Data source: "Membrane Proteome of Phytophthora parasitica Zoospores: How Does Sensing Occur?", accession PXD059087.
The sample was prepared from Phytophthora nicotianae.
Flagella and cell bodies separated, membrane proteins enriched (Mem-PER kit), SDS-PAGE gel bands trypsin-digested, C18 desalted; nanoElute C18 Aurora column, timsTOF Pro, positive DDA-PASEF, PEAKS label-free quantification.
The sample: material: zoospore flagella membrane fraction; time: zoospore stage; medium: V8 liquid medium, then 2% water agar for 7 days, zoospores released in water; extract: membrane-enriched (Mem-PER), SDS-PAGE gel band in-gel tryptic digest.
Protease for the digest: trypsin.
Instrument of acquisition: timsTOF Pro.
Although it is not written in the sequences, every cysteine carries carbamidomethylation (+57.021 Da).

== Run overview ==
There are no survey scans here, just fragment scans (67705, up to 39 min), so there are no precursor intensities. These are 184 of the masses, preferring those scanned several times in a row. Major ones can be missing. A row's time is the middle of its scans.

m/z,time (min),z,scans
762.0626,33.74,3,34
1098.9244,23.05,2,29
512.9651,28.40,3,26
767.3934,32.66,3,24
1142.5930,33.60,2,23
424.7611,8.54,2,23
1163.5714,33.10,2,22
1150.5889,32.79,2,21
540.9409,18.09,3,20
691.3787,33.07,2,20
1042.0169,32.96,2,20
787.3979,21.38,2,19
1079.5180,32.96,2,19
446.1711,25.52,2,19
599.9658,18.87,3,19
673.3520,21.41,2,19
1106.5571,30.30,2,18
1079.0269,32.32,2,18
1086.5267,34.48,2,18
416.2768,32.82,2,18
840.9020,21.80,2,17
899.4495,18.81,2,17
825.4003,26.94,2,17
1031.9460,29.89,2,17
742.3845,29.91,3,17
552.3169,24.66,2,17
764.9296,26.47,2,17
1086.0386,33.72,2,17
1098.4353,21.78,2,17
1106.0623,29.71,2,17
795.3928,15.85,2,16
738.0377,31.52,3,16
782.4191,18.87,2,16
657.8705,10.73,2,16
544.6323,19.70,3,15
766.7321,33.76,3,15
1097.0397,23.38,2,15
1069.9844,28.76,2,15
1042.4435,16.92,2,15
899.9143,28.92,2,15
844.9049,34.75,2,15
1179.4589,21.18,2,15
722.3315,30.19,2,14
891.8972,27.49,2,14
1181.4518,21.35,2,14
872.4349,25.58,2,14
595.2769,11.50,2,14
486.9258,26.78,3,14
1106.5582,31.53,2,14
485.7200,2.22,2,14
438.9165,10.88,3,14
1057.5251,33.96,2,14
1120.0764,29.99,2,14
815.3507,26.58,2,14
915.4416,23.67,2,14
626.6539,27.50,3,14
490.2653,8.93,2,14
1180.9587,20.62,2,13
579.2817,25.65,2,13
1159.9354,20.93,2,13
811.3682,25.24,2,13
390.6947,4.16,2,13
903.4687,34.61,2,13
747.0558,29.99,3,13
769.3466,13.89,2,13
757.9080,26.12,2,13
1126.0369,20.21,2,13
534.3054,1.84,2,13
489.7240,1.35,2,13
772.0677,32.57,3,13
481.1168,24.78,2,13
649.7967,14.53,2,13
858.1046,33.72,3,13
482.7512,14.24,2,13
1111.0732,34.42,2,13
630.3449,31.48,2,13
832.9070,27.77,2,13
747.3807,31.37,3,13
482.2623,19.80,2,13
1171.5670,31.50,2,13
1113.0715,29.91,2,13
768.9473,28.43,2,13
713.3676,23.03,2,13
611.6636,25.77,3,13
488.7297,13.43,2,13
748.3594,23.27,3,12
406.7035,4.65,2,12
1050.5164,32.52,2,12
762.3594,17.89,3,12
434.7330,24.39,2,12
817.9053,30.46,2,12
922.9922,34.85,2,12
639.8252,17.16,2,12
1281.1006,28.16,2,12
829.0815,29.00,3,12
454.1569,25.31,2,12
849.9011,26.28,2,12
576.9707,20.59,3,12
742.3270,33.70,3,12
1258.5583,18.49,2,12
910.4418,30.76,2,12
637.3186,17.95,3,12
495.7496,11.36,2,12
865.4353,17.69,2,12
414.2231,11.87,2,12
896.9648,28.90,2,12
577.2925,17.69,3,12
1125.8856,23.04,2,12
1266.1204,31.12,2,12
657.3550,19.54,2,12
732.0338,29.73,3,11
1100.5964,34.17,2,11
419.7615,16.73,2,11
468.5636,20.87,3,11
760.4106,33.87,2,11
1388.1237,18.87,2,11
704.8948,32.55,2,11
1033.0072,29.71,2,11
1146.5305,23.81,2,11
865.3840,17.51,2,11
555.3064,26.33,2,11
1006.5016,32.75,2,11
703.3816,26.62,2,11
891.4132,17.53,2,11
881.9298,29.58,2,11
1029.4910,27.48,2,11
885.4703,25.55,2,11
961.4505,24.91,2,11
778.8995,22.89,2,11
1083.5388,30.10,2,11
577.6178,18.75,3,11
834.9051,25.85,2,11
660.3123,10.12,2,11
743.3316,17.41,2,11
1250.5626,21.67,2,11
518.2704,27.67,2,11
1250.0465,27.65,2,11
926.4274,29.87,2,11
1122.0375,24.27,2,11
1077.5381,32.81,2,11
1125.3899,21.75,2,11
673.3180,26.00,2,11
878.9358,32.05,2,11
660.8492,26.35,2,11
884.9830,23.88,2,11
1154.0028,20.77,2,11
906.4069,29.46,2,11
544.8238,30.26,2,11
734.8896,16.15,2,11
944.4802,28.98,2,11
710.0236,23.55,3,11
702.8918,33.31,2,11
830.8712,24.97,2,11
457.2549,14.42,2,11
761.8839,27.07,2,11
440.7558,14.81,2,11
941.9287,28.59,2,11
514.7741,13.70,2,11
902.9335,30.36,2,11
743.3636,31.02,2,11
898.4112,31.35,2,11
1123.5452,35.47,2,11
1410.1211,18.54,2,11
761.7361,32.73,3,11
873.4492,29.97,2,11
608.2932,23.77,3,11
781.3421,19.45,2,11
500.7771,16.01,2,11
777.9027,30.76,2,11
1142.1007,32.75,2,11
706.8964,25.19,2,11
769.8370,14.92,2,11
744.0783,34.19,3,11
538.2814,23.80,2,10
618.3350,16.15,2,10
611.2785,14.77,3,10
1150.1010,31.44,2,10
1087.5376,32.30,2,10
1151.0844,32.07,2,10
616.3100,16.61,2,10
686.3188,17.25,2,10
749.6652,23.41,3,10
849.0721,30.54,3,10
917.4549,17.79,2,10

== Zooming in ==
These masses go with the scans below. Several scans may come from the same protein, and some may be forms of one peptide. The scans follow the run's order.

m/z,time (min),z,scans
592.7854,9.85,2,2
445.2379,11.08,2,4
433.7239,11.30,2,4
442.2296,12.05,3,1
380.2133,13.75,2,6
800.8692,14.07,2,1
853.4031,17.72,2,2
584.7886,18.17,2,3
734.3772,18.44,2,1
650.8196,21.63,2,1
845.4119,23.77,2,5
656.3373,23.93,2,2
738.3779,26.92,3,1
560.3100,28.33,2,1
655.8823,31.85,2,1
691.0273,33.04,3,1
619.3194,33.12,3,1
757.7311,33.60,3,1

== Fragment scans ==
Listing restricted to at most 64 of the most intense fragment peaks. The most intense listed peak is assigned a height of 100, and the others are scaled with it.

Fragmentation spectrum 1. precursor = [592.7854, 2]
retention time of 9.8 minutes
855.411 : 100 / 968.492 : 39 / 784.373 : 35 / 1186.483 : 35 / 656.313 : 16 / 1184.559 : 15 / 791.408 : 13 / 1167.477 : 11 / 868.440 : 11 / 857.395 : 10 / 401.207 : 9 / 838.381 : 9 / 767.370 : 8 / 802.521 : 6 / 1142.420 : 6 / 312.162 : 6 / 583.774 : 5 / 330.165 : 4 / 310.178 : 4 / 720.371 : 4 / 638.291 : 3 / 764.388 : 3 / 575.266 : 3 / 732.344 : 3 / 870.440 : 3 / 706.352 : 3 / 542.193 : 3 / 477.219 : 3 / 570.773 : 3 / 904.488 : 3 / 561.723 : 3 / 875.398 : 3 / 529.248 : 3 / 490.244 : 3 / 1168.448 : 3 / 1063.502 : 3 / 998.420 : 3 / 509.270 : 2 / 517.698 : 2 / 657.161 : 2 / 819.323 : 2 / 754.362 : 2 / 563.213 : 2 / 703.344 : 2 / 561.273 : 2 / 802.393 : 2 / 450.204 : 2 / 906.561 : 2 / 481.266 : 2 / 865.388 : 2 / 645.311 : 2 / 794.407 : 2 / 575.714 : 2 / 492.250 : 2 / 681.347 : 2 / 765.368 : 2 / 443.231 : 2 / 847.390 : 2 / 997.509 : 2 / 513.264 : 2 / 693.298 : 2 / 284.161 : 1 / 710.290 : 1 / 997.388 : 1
Labelled peaks: 310.178 (y2) | 509.270 (y4) | 656.313 (y5) | 784.373 (y6) | 855.411 (y7) | 968.492 (y8) | 330.165 (b3) | 401.207 (b4) | 875.398 (b8) | 492.250 (y4-NH3) | 720.371 (y6-CH4SO) | 791.408 (y7-CH4SO) | 838.381 (y7-NH3) | 904.488 (y8-CH4SO) | 312.162 (b3-H2O) | 857.395 (b8-H2O) | 583.774 (precursor-H2O++)
Possible sequences: {"DTIAQM[+15.9949]QAYK": 0.99}

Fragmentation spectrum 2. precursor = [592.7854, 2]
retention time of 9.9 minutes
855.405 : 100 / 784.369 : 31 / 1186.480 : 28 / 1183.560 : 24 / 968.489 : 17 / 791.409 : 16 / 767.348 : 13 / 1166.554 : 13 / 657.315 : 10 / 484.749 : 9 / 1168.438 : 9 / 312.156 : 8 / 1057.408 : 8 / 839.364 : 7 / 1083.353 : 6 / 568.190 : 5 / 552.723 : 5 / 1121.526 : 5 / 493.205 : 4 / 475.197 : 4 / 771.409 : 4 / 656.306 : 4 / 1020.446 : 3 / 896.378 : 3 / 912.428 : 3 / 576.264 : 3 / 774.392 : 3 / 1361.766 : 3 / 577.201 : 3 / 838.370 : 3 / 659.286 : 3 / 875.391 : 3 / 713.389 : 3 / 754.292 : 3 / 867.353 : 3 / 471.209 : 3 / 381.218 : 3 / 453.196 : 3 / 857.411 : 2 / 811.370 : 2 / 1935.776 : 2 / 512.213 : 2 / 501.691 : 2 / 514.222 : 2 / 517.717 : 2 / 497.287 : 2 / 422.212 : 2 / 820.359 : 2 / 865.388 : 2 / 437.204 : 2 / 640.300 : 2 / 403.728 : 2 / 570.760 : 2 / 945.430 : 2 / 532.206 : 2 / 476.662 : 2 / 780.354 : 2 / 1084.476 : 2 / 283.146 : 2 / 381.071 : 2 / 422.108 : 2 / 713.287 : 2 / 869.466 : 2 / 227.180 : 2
Same precursor as scan 1 and at about the same time. The peaks in common include that scan's b8, y5, y6, y7 and y8.
Labelled peaks: 381.218 (y3) | 656.306 (y5) | 784.369 (y6) | 855.405 (y7) | 968.489 (y8) | 484.749 (y8++) | 875.391 (b8) | 767.348 (y6-NH3) | 791.409 (y7-CH4SO) | 838.370 (y7-NH3) | 312.156 (b3-H2O) | 1020.446 (b9-H2O) | 475.197 (internal AQM[+15.9949]Q)
Possible sequences: {"DTIAQM[+15.9949]QAYK": 0.99}

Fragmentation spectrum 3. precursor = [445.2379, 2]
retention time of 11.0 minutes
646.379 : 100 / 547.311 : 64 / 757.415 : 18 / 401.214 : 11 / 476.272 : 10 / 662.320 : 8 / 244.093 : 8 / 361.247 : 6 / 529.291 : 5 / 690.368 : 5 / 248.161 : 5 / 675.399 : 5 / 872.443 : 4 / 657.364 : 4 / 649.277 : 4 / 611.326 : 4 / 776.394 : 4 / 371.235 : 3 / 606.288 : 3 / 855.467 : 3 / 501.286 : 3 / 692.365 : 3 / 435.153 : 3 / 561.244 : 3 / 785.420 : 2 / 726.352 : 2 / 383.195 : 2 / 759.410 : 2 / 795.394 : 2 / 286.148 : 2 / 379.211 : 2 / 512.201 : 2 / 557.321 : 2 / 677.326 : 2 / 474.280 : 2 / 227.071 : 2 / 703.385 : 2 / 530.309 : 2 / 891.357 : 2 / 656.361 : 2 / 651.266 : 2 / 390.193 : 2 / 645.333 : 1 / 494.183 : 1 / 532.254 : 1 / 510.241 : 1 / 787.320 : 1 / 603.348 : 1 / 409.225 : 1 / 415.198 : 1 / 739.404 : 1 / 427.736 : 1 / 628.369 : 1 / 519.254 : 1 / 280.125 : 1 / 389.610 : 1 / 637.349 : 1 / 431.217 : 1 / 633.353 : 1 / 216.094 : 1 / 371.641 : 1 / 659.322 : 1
Labelled peaks: 248.161 (y2) | 361.247 (y3) | 476.272 (y4) | 547.311 (y5) | 646.379 (y6) | 244.093 (b2) | 628.369 (y6-H2O) | 757.415 (y7-NH3) | 379.211 (y7-NH3++) | 512.201 (b5-NH3)
Possible sequences: {"DQVADITK": 0.99}

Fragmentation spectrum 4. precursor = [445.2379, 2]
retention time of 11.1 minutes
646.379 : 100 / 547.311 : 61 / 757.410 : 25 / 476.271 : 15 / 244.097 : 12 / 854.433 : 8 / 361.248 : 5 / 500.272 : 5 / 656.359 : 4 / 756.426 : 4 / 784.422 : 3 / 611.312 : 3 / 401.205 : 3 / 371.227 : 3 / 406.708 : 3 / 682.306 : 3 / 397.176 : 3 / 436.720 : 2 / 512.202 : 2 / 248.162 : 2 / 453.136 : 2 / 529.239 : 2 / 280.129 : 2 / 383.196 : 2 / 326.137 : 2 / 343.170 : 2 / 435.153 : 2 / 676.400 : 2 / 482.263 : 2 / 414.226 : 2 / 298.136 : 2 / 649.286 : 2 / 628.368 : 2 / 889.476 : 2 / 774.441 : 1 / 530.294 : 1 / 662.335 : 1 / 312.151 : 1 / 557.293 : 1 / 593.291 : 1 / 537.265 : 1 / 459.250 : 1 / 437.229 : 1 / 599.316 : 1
Same precursor as scan 3 and at about the same time. Recurring here: scan 3's b2, y2, y3, y4, y5 and y6.
Labelled peaks: 248.162 (y2) | 361.248 (y3) | 476.271 (y4) | 547.311 (y5) | 646.379 (y6) | 774.441 (y7) | 244.097 (b2) | 343.170 (b3) | 529.239 (b5) | 459.250 (y4-NH3) | 530.294 (y5-NH3) | 628.368 (y6-H2O) | 756.426 (y7-H2O) | 757.410 (y7-NH3) | 326.137 (b3-NH3) | 397.176 (b4-NH3) | 512.202 (b5-NH3) | 436.720 (precursor-NH3++) | 401.205 (internal ADIT)
Possible sequences: {"DQVADITK": 0.99}

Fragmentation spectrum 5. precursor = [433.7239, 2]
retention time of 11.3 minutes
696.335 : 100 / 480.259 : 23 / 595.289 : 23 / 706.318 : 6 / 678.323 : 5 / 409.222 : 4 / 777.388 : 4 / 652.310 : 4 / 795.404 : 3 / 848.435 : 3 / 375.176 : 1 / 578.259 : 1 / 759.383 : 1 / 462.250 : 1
Labelled peaks: 409.222 (y3) | 480.259 (y4) | 595.289 (y5) | 696.335 (y6) | 795.404 (y7) | 462.250 (y4-H2O) | 578.259 (y5-NH3) | 678.323 (y6-H2O) | 777.388 (y7-H2O)
Possible sequences: {"AVTDASFR": 0.99}

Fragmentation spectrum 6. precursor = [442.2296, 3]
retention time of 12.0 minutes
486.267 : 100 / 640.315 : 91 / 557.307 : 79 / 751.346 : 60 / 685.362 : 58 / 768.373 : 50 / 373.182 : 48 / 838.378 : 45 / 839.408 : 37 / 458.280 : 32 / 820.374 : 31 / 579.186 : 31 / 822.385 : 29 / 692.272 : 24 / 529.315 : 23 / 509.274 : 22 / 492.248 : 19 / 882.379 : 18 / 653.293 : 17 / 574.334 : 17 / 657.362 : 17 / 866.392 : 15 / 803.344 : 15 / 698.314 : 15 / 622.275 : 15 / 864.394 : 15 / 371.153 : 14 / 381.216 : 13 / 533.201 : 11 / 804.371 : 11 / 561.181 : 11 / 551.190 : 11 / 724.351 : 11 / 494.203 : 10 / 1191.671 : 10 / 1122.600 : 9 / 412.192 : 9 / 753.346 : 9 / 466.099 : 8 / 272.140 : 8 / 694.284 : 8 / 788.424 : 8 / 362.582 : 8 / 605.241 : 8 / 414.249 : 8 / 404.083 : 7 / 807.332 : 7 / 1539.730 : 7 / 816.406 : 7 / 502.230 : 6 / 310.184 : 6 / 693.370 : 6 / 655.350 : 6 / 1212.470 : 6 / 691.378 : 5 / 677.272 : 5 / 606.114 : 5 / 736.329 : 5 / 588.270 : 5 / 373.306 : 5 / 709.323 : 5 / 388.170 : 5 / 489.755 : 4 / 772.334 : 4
Labelled peaks: 381.216 (y3) | 509.274 (y4) | 640.315 (y5) | 768.373 (y6) | 839.408 (y7) | 272.140 (b2) | 373.182 (b3) | 486.267 (b4) | 557.307 (b5) | 685.362 (b6) | 816.406 (b7) | 492.248 (y4-NH3) | 751.346 (y6-NH3) | 822.385 (y7-NH3) | 529.315 (a5)
Possible sequences: {"RDTIAQMQAYK": 0.99}

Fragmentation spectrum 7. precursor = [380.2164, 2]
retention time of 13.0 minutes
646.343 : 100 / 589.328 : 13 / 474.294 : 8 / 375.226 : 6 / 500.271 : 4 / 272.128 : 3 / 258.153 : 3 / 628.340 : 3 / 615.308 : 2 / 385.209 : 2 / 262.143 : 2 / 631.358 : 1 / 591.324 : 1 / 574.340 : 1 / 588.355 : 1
Labelled peaks: 262.143 (y2) | 375.226 (y3) | 474.294 (y4) | 589.328 (y5) | 646.343 (y6) | 385.209 (b4) | 628.340 (y6-H2O) | 272.128 (internal GDV)
Possible sequences: {"IGDVLDK": 0.98}

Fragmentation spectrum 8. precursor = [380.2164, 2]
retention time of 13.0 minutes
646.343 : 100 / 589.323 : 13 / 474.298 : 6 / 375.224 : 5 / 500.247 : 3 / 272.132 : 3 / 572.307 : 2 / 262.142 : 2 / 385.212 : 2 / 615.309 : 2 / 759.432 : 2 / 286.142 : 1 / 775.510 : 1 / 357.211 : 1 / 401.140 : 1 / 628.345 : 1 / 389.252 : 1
The same precursor as scan 7 and at about the same time. Recurring here: scan 7's b4, y2, y3, y4, y5 and y6.
Labelled peaks: 262.142 (y2) | 375.224 (y3) | 474.298 (y4) | 589.323 (y5) | 646.343 (y6) | 286.142 (b3) | 385.212 (b4) | 357.211 (y3-H2O) | 759.432 (precursor)
Possible sequences: {"IGDVLDK": 0.98}

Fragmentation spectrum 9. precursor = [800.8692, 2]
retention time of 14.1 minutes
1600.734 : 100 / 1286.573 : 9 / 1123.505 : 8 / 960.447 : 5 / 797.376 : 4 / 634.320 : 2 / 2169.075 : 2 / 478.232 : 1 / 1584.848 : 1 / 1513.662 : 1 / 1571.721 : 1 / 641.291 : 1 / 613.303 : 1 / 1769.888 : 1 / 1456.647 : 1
Labelled peaks: 634.320 (y5) | 797.376 (y6) | 960.447 (y7) | 1123.505 (y8) | 1286.573 (y9) | 1456.647 (y11) | 478.232 (b5) | 641.291 (b6) | 613.303 (a6) | 1600.734 (precursor)
Possible sequences: {"SGAVYYYYSEKDR": 0.99}

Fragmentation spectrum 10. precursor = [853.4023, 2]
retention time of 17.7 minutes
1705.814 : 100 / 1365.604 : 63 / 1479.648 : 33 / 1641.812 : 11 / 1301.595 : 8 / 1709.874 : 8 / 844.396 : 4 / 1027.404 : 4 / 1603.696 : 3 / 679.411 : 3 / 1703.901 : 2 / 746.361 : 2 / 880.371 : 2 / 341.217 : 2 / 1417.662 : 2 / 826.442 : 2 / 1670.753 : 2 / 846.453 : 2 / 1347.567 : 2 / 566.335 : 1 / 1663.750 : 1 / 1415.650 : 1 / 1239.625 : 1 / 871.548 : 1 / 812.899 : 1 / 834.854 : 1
Labelled peaks: 880.371 (y7) | 1027.404 (y8) | 1365.604 (y11) | 1479.648 (y12) | 341.217 (b3) | 566.335 (b5) | 679.411 (b6) | 826.442 (b7) | 1301.595 (y11-CH4SO) | 1347.567 (y11-H2O) | 1415.650 (y12-CH4SO) | 844.396 (precursor-H2O++) | 1705.814 (precursor)
Possible sequences: {"LINPQLM[+15.9949]M[+31.9898]MGQEPR": 0.20, "LINPQLM[+15.9949]MM[+31.9898]GQEPR": 0.20}

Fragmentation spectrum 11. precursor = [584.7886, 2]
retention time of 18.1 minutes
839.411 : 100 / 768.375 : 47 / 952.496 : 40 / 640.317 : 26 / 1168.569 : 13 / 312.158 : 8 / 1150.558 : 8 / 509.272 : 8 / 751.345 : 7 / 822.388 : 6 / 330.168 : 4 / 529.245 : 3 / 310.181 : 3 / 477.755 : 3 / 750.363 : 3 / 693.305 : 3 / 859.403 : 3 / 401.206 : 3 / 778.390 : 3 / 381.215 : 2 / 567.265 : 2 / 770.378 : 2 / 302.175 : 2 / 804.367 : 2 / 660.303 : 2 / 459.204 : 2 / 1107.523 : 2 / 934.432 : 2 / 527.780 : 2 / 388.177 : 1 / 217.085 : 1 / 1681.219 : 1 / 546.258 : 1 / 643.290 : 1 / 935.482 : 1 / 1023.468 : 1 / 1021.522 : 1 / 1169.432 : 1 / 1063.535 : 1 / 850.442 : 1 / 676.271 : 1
Relative to scan 1, this peptide measures about 15.99 Da lighter. Recurring here: scan 1's b3, b4, y2 and y4. Shifted by that mass: that scan's b8 to 859.403, y5 to 640.317, y6 to 768.375, y7 to 839.411, y8 to 952.496.
Labelled peaks: 310.181 (y2) | 381.215 (y3) | 509.272 (y4) | 640.317 (y5) | 768.375 (y6) | 839.411 (y7) | 952.496 (y8) | 217.085 (b2) | 330.168 (b3) | 401.206 (b4) | 660.303 (b6) | 859.403 (b8) | 751.345 (y6-NH3) | 822.388 (y7-NH3) | 312.158 (b3-H2O) | 302.175 (a3) | 1168.569 (precursor) | 459.204 (internal AQMQ)
Possible sequences: {"DTIAQMQAYK": 0.99}

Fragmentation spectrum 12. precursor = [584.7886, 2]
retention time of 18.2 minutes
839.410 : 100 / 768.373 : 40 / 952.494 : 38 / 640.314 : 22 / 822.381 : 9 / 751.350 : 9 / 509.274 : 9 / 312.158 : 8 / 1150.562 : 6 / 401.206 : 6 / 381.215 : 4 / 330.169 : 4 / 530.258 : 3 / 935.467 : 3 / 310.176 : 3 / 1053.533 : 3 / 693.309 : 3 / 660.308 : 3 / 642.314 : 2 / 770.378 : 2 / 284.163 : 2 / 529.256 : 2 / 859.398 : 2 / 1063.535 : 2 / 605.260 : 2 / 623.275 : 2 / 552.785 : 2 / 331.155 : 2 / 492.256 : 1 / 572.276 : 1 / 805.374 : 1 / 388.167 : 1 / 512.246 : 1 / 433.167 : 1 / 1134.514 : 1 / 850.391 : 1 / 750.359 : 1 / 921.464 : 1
Same precursor as scan 11 and at about the same time. The peaks in common include scan 11's b8, y2, y3, y4, y5, y6, y7 and y8.
Labelled peaks: 310.176 (y2) | 381.215 (y3) | 509.274 (y4) | 640.314 (y5) | 768.373 (y6) | 839.410 (y7) | 952.494 (y8) | 1053.533 (y9) | 330.169 (b3) | 401.206 (b4) | 529.256 (b5) | 660.308 (b6) | 859.398 (b8) | 751.350 (y6-NH3) | 822.381 (y7-NH3) | 935.467 (y8-NH3) | 312.158 (b3-H2O) | 388.167 (internal QMQ)
Possible sequences: {"DTIAQMQAYK": 0.99}

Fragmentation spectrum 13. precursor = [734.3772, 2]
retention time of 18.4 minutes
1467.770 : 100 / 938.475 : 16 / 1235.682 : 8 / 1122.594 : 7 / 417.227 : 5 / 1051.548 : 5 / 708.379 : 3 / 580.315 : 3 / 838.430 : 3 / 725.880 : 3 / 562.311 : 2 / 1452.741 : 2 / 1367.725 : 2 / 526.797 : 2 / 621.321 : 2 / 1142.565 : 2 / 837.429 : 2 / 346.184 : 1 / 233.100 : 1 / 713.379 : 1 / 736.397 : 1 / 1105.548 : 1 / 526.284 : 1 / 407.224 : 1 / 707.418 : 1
Labelled peaks: 580.315 (y4) | 708.379 (y5) | 837.429 (y6) | 938.475 (y7) | 1051.548 (y8) | 526.284 (y8++) | 1122.594 (y9) | 1235.682 (y10) | 233.100 (b2) | 346.184 (b3) | 417.227 (b4) | 562.311 (y4-H2O) | 1105.548 (y9-NH3) | 725.880 (precursor-NH3++) | 1467.770 (precursor)
Possible sequences: {"TMLALTEQYNKR": 0.90}

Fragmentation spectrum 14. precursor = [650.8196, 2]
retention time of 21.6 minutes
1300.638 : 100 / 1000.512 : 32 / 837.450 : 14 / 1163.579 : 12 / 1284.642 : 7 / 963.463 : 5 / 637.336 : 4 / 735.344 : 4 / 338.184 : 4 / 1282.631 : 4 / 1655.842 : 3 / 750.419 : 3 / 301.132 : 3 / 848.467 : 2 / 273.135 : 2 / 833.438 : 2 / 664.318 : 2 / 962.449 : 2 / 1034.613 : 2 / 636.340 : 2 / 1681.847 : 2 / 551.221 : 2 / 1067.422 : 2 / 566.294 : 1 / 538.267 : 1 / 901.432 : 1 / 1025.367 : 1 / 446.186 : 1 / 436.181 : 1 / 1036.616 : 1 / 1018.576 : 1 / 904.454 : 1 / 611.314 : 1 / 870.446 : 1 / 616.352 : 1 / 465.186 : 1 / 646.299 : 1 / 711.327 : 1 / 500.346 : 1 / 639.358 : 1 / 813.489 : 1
Labelled peaks: 338.184 (y2) | 566.294 (y4) | 637.336 (y5) | 750.419 (y6) | 837.450 (y7) | 1000.512 (y8) | 1163.579 (y9) | 301.132 (b2) | 551.221 (b4) | 664.318 (b5) | 735.344 (b6) | 963.463 (b8) | 436.181 (y3-NH3) | 446.186 (b3-H2O) | 646.299 (b5-H2O) | 273.135 (a2) | 1300.638 (precursor)
Possible sequences: {"HYYSIAIDYR": 0.99}

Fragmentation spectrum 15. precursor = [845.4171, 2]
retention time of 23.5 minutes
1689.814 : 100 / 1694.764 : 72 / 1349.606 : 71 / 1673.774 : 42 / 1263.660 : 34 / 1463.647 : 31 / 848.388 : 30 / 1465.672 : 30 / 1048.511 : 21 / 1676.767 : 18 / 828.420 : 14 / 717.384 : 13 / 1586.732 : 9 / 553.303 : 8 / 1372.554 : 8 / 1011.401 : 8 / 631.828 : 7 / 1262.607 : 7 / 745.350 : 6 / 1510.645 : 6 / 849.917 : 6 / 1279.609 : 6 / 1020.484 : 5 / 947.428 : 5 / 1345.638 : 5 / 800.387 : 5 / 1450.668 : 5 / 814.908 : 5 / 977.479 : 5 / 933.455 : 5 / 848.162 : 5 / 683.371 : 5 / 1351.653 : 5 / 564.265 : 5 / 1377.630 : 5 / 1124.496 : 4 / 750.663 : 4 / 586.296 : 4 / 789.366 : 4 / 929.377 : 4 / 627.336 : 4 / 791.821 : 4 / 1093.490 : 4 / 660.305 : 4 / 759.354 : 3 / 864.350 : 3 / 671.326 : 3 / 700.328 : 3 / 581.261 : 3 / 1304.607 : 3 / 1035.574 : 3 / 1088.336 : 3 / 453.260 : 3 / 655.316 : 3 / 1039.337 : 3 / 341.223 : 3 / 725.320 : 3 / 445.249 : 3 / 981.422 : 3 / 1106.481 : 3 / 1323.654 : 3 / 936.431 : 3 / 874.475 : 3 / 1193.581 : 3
Labelled peaks: 586.296 (y5) | 1011.401 (y8) | 1124.496 (y9) | 1349.606 (y11) | 1463.647 (y12) | 341.223 (b3) | 1106.481 (y9-H2O) | 1689.814 (precursor)
Possible sequences: {"LINPQLM[+15.9949]M[+15.9949]MGQEPR": 0.50, "LINPQLM[+15.9949]MM[+15.9949]GQEPR": 0.25, "LINPQLMM[+15.9949]M[+15.9949]GQEPR": 0.10}

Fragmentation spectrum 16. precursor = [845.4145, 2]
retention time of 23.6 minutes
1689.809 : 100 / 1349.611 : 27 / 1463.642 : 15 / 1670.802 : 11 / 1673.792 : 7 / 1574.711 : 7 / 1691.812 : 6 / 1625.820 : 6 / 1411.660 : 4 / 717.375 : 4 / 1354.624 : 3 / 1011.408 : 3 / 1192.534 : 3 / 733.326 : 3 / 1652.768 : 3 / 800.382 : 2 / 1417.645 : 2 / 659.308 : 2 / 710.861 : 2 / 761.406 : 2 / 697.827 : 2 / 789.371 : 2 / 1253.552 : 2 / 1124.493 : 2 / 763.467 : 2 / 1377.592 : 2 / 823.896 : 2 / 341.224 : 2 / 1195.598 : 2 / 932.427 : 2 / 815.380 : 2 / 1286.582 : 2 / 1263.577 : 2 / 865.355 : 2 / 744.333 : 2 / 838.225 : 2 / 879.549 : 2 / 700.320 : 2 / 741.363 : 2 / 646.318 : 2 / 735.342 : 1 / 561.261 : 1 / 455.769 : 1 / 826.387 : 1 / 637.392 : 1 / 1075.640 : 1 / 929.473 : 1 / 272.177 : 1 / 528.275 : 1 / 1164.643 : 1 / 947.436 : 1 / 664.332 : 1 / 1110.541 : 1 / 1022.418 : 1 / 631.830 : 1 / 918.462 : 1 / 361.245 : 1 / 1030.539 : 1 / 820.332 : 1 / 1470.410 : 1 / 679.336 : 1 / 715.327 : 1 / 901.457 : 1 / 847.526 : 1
Labelled peaks: 272.177 (y2) | 733.326 (y6) | 1011.408 (y8) | 1124.493 (y9) | 1349.611 (y11) | 1463.642 (y12) | 341.224 (b3) | 715.327 (y6-H2O) | 1689.809 (precursor)
Possible sequences: {"LINPQLM[+15.9949]MM[+15.9949]GQEPR": 0.50, "LINPQLMM[+15.9949]M[+15.9949]GQEPR": 0.35, "LINPQLM[+15.9949]M[+15.9949]MGQEPR": 0.05}

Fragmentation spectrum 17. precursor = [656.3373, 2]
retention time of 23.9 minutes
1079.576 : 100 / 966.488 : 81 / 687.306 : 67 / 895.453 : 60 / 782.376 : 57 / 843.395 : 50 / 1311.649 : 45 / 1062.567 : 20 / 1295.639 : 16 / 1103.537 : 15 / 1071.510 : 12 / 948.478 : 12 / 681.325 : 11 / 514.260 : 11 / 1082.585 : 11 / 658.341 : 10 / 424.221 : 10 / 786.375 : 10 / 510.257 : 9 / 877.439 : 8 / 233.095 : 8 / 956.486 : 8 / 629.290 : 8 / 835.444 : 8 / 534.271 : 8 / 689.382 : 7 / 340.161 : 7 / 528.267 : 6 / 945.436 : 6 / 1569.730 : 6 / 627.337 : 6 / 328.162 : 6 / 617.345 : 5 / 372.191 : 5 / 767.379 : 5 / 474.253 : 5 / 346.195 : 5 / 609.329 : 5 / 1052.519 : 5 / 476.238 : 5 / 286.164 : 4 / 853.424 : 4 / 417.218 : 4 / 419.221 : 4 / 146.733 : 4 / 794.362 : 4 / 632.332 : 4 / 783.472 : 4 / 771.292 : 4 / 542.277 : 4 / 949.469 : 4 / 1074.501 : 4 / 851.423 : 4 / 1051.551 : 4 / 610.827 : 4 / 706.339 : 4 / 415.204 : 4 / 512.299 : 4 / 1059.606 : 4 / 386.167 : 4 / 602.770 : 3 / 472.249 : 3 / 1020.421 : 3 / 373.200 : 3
Compared with scan 13, this peptide measures about 156.08 Da lighter. Recurring here: that scan's b2 and b4. Shifted by that mass: scan 13's y8 to 895.453 (y7 here).
Labelled peaks: 424.221 (y3) | 681.325 (y5) | 782.376 (y6) | 895.453 (y7) | 966.488 (y8) | 1079.576 (y9) | 233.095 (b2) | 417.218 (b4) | 534.271 (y4-H2O) | 877.439 (y7-H2O) | 948.478 (y8-H2O) | 949.469 (y8-NH3) | 1062.567 (y9-NH3) | 512.299 (b5-H2O)
Possible sequences: {"TMLALTEQYNK": 0.99}
Further peaks fit a co-eluting peptide: EIDIGVPDENGR/2 at m/z 657.32, with 528.267 (b5) | 627.337 (b6) | 687.306 (y6) | 786.375 (y7) | 843.395 (y8) | 956.486 (y9) | 1071.510 (y10)

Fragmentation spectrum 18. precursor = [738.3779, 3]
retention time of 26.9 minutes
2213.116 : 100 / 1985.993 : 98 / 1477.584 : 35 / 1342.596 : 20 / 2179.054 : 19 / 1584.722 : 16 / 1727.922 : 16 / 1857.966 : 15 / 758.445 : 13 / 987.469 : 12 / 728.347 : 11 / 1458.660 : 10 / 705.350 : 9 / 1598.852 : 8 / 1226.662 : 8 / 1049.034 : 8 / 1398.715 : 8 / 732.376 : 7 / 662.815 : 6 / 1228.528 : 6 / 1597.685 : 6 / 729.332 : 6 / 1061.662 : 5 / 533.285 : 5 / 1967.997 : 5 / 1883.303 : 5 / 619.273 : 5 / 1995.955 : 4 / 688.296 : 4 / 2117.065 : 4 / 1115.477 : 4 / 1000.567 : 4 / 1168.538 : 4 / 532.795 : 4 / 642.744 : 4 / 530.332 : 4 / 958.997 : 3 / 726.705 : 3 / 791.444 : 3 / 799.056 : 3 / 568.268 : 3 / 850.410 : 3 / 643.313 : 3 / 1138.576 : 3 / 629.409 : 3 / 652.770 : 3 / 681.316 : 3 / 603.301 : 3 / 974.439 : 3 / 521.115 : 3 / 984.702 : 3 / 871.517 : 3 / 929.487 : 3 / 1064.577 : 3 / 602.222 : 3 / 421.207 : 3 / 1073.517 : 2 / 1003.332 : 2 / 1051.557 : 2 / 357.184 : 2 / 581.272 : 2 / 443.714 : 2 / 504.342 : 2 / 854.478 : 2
Labelled peaks: 530.332 (y5) | 629.409 (y6) | 758.445 (y7) | 871.517 (y8) | 1000.567 (y9) | 1226.662 (y11) | 1598.852 (y14) | 1727.922 (y15) | 1985.993 (y17) | 357.184 (b3) | 443.714 (b7++) | 987.469 (b8) | 1342.596 (b11) | 728.347 (b12++) | 1584.722 (b13) | 1967.997 (y17-H2O) | 1049.034 (y18-NH3++) | 732.376 (precursor-H2O+++) | 2213.116 (precursor)
Possible sequences: {"VQEEEE[+14.0157]KTPEELEVLNVGK": 0.35, "VQEEEEK[+14.0157]TPEELEVLNVGK": 0.20, "VQEEE[+14.0157]EKTPEELEVLNVGK": 0.15, "VQEE[+14.0157]EEKTPEELEVLNVGK": 0.10}

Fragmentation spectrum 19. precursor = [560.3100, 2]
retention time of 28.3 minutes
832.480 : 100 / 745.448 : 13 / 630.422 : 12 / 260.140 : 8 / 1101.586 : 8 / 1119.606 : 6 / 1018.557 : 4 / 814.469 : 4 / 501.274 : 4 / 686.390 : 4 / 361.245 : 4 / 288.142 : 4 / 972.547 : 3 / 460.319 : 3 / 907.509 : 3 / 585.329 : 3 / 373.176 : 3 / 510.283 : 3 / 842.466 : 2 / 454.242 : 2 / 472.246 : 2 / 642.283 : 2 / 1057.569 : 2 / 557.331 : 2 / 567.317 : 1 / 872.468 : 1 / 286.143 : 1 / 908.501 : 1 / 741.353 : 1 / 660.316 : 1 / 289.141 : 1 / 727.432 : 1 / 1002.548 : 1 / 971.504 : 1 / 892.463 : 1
Labelled peaks: 361.245 (y3) | 460.319 (y4) | 630.422 (y6) | 745.448 (y7) | 832.480 (y8) | 1018.557 (y9) | 727.432 (y7-H2O) | 814.469 (y8-H2O) | 501.274 (y9-NH3++) | 642.283 (b6-H2O) | 741.353 (b7-H2O) | 260.140 (a2) | 1119.606 (precursor) | 286.143 (internal DGL) | 373.176 (internal SDGL)
Possible sequences: {"TWSDGLVLTK": 0.99}

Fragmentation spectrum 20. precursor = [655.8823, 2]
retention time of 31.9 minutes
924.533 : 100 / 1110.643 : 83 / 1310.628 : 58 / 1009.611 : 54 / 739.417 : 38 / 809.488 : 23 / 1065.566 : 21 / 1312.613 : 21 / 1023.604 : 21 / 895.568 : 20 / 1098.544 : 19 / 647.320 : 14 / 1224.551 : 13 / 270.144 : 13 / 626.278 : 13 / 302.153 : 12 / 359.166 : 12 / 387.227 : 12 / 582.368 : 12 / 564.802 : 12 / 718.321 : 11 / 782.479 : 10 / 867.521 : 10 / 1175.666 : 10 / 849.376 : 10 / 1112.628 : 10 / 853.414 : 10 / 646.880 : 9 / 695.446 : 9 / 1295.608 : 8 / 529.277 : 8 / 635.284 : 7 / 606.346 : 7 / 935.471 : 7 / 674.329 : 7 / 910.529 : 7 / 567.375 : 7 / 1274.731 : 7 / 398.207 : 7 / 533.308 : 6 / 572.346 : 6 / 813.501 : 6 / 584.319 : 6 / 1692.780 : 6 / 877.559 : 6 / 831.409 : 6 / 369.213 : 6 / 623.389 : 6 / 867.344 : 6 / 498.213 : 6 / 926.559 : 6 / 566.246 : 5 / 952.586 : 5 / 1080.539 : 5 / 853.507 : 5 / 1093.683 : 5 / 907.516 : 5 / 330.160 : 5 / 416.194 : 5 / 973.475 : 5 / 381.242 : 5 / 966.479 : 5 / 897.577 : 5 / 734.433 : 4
Labelled peaks: 302.153 (y2) | 416.194 (y4) | 529.277 (y5) | 739.417 (y7) | 867.521 (y8) | 924.533 (y9) | 1023.604 (y10) | 1110.643 (y11) | 606.346 (y12++) | 387.227 (b4) | 572.346 (b6) | 782.479 (b8) | 895.568 (b9) | 952.586 (b10) | 1009.611 (b11) | 907.516 (y9-NH3) | 270.144 (b3-H2O) | 369.213 (b4-H2O) | 877.559 (b9-H2O) | 646.880 (precursor-H2O++)
Possible sequences: {"VTSVGKPLLGGPW": 0.99}

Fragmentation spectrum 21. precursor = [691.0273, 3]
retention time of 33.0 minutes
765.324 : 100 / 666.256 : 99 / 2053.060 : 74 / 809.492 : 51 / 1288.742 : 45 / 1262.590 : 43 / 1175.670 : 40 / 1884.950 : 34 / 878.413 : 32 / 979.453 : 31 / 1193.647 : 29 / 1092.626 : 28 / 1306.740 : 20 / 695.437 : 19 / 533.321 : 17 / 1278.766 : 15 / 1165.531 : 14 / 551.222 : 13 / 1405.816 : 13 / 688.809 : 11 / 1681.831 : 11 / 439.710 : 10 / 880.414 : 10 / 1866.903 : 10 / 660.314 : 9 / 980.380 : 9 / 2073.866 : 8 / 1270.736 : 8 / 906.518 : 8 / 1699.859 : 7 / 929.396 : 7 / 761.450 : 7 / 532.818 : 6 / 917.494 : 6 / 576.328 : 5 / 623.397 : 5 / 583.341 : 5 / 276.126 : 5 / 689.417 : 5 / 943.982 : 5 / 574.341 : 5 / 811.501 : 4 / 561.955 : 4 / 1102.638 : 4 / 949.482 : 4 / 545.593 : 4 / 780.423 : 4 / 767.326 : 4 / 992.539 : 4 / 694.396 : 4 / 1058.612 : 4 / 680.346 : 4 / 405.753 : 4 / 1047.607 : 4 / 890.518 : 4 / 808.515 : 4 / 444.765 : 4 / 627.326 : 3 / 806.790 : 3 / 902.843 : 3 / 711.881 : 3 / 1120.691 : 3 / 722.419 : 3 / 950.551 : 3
Labelled peaks: 551.222 (y4) | 666.256 (y5) | 765.324 (y6) | 878.413 (y7) | 439.710 (y7++) | 979.453 (y8) | 1165.531 (y9) | 1262.590 (y10) | 660.314 (y11++) | 688.809 (y12++) | 1699.859 (y15) | 1884.950 (y17) | 992.539 (y18++) | 695.437 (b7) | 809.492 (b9) | 1092.626 (b11) | 1193.647 (b12) | 1306.740 (b13) | 1405.816 (b14) | 1681.831 (y15-H2O) | 444.765 (b10-H2O++) | 1175.670 (b12-H2O) | 1288.742 (b13-H2O) | 694.396 (b14-H2O++) | 1278.766 (a13)
Possible sequences: {"SVGKPLLGGPWTLVDCDTR": 0.99}

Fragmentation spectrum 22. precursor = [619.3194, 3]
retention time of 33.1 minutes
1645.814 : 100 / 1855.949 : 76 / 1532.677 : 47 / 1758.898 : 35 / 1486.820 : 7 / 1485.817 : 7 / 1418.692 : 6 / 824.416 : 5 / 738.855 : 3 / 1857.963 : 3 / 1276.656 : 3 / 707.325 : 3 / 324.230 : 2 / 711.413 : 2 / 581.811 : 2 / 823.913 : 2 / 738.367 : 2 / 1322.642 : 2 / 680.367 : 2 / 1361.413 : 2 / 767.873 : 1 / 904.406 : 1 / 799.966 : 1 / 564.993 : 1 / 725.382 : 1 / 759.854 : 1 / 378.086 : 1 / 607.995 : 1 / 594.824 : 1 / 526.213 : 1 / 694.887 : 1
Labelled peaks: 707.325 (y5) | 1418.692 (y11) | 738.367 (y12++) | 1645.814 (y14) | 1758.898 (y15) | 324.230 (b3) | 904.406 (y7-NH3) | 1855.949 (precursor)
Possible sequences: {"PLLGGPWTLVDCDTRR": 0.45}

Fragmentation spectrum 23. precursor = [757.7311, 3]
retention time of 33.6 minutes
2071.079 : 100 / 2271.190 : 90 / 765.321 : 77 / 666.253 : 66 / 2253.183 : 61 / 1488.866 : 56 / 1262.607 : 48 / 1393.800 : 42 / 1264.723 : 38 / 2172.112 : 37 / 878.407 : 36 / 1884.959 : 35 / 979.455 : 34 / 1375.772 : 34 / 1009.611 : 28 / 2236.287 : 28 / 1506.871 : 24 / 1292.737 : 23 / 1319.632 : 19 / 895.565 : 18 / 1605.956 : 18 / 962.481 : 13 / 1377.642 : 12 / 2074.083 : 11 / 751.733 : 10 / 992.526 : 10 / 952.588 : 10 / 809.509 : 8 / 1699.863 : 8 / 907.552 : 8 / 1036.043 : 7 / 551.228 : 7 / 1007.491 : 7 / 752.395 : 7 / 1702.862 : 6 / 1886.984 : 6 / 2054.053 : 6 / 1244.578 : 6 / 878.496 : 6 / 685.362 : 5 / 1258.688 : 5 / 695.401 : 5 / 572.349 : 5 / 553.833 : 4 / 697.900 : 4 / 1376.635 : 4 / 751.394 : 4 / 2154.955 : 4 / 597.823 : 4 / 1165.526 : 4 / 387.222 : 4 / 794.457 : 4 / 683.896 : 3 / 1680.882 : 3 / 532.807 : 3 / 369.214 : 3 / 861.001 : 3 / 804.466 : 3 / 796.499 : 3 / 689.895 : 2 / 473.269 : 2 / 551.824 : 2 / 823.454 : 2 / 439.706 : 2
Against scan 21, this peptide measures about 200.11 Da heavier. Recurring here: scan 21's y7, y7++, y8, y9, y10, y15, y17 and y18++. Moved by the same mass: that scan's b7 to 895.565 (b9 here), b9 to 1009.611 (b11 here), b11 to 1292.737 (b13 here), b13 to 1506.871 (b15 here), b14 to 1605.956 (b16 here).
Labelled peaks: 551.228 (y4) | 666.253 (y5) | 765.321 (y6) | 878.407 (y7) | 439.706 (y7++) | 979.455 (y8) | 1165.526 (y9) | 1262.607 (y10) | 1319.632 (y11) | 1376.635 (y12) | 1699.863 (y15) | 1884.959 (y17) | 992.526 (y18++) | 2071.079 (y19) | 1036.043 (y19++) | 2172.112 (y20) | 387.222 (b4) | 572.349 (b6) | 895.565 (b9) | 952.588 (b10) | 1009.611 (b11) | 553.833 (b12++) | 1292.737 (b13) | 1393.800 (b14) | 1506.871 (b15) | 1605.956 (b16) | 861.001 (b17++) | 1244.578 (y10-H2O) | 2054.053 (y19-NH3) | 369.214 (b4-H2O) | 1375.772 (b14-H2O) | 1488.866 (b15-H2O) | 794.457 (b16-H2O++) | 751.733 (precursor-H2O+++) | 2271.190 (precursor)
Possible sequences: {"VTSVGKPLLGGPWTLVDCDTR": 0.99}

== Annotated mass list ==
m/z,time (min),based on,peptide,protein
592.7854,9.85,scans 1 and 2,DTIAQM[+15.9949]QAYK,SCO1 protein (A0A0W8BY60)
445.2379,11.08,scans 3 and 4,DQVADITK,SCO1 protein (A0A0W8BY60)
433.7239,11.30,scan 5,AVTDASFR,SCO1 protein (A0A0W8BY60)
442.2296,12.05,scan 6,RDTIAQMQAYK,SCO1 protein (A0A0W8BY60)
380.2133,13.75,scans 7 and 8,IGDVLDK,SCO1 protein (A0A0W8BY60)
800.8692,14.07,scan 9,SGAVYYYYSEKDR,SCO1 protein (A0A0W8BY60)
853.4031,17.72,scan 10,LINPQLM[+15.9949]M[+31.9898]MGQEPR (only a guess),"26S proteasome non-ATPase regulatory subunit 14 (W2HIH3), if the peptide is right"
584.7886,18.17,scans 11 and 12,DTIAQMQAYK,SCO1 protein (A0A0W8BY60)
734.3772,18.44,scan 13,TMLALTEQYNKR,26S proteasome non-ATPase regulatory subunit 14 (W2HIH3)
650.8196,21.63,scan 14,HYYSIAIDYR,26S proteasome non-ATPase regulatory subunit 14 (W2HIH3)
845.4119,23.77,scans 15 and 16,LINPQLM[+15.9949]M[+15.9949]MGQEPR (site uncertain),26S proteasome non-ATPase regulatory subunit 14 (W2HIH3)
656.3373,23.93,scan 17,TMLALTEQYNK,26S proteasome non-ATPase regulatory subunit 14 (W2HIH3)
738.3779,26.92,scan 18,VQEEEE[+14.0157]KTPEELEVLNVGK (site uncertain),26S proteasome non-ATPase regulatory subunit 14 (W2HIH3)
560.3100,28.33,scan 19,TWSDGLVLTK,26S proteasome non-ATPase regulatory subunit 14 (W2HIH3)
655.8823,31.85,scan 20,VTSVGKPLLGGPW,SCO1 protein (A0A0W8BY60)
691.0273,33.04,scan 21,SVGKPLLGGPWTLVDCDTR,SCO1 protein (A0A0W8BY60)
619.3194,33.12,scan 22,PLLGGPWTLVDCDTRR (only a guess),"SCO1 protein (A0A0W8BY60), if the peptide is right"
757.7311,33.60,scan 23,VTSVGKPLLGGPWTLVDCDTR,SCO1 protein (A0A0W8BY60)

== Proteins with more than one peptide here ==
- Scans 1, 2, 3, 4, 5, 6, 7, 8, 9, 11, 12, 20, 21 and 23: 9 peptides of SCO1 protein (AM587_10011154, A0A0W8BY60). These scans cover residues 56-68, 77-97, 99-106, 130-136, 156-166 and 181-188 of its 247 residues. Scan 22 may belong here too.
- Scans 13, 14, 15, 16, 17, 18 and 19: 6 peptides of 26S proteasome non-ATPase regulatory subunit 14 (AM587_10011517, W2HIH3). These scans cover residues 164-177, 201-210, 226-235 and 249-279 of its 311 residues. Scan 10 may belong here too.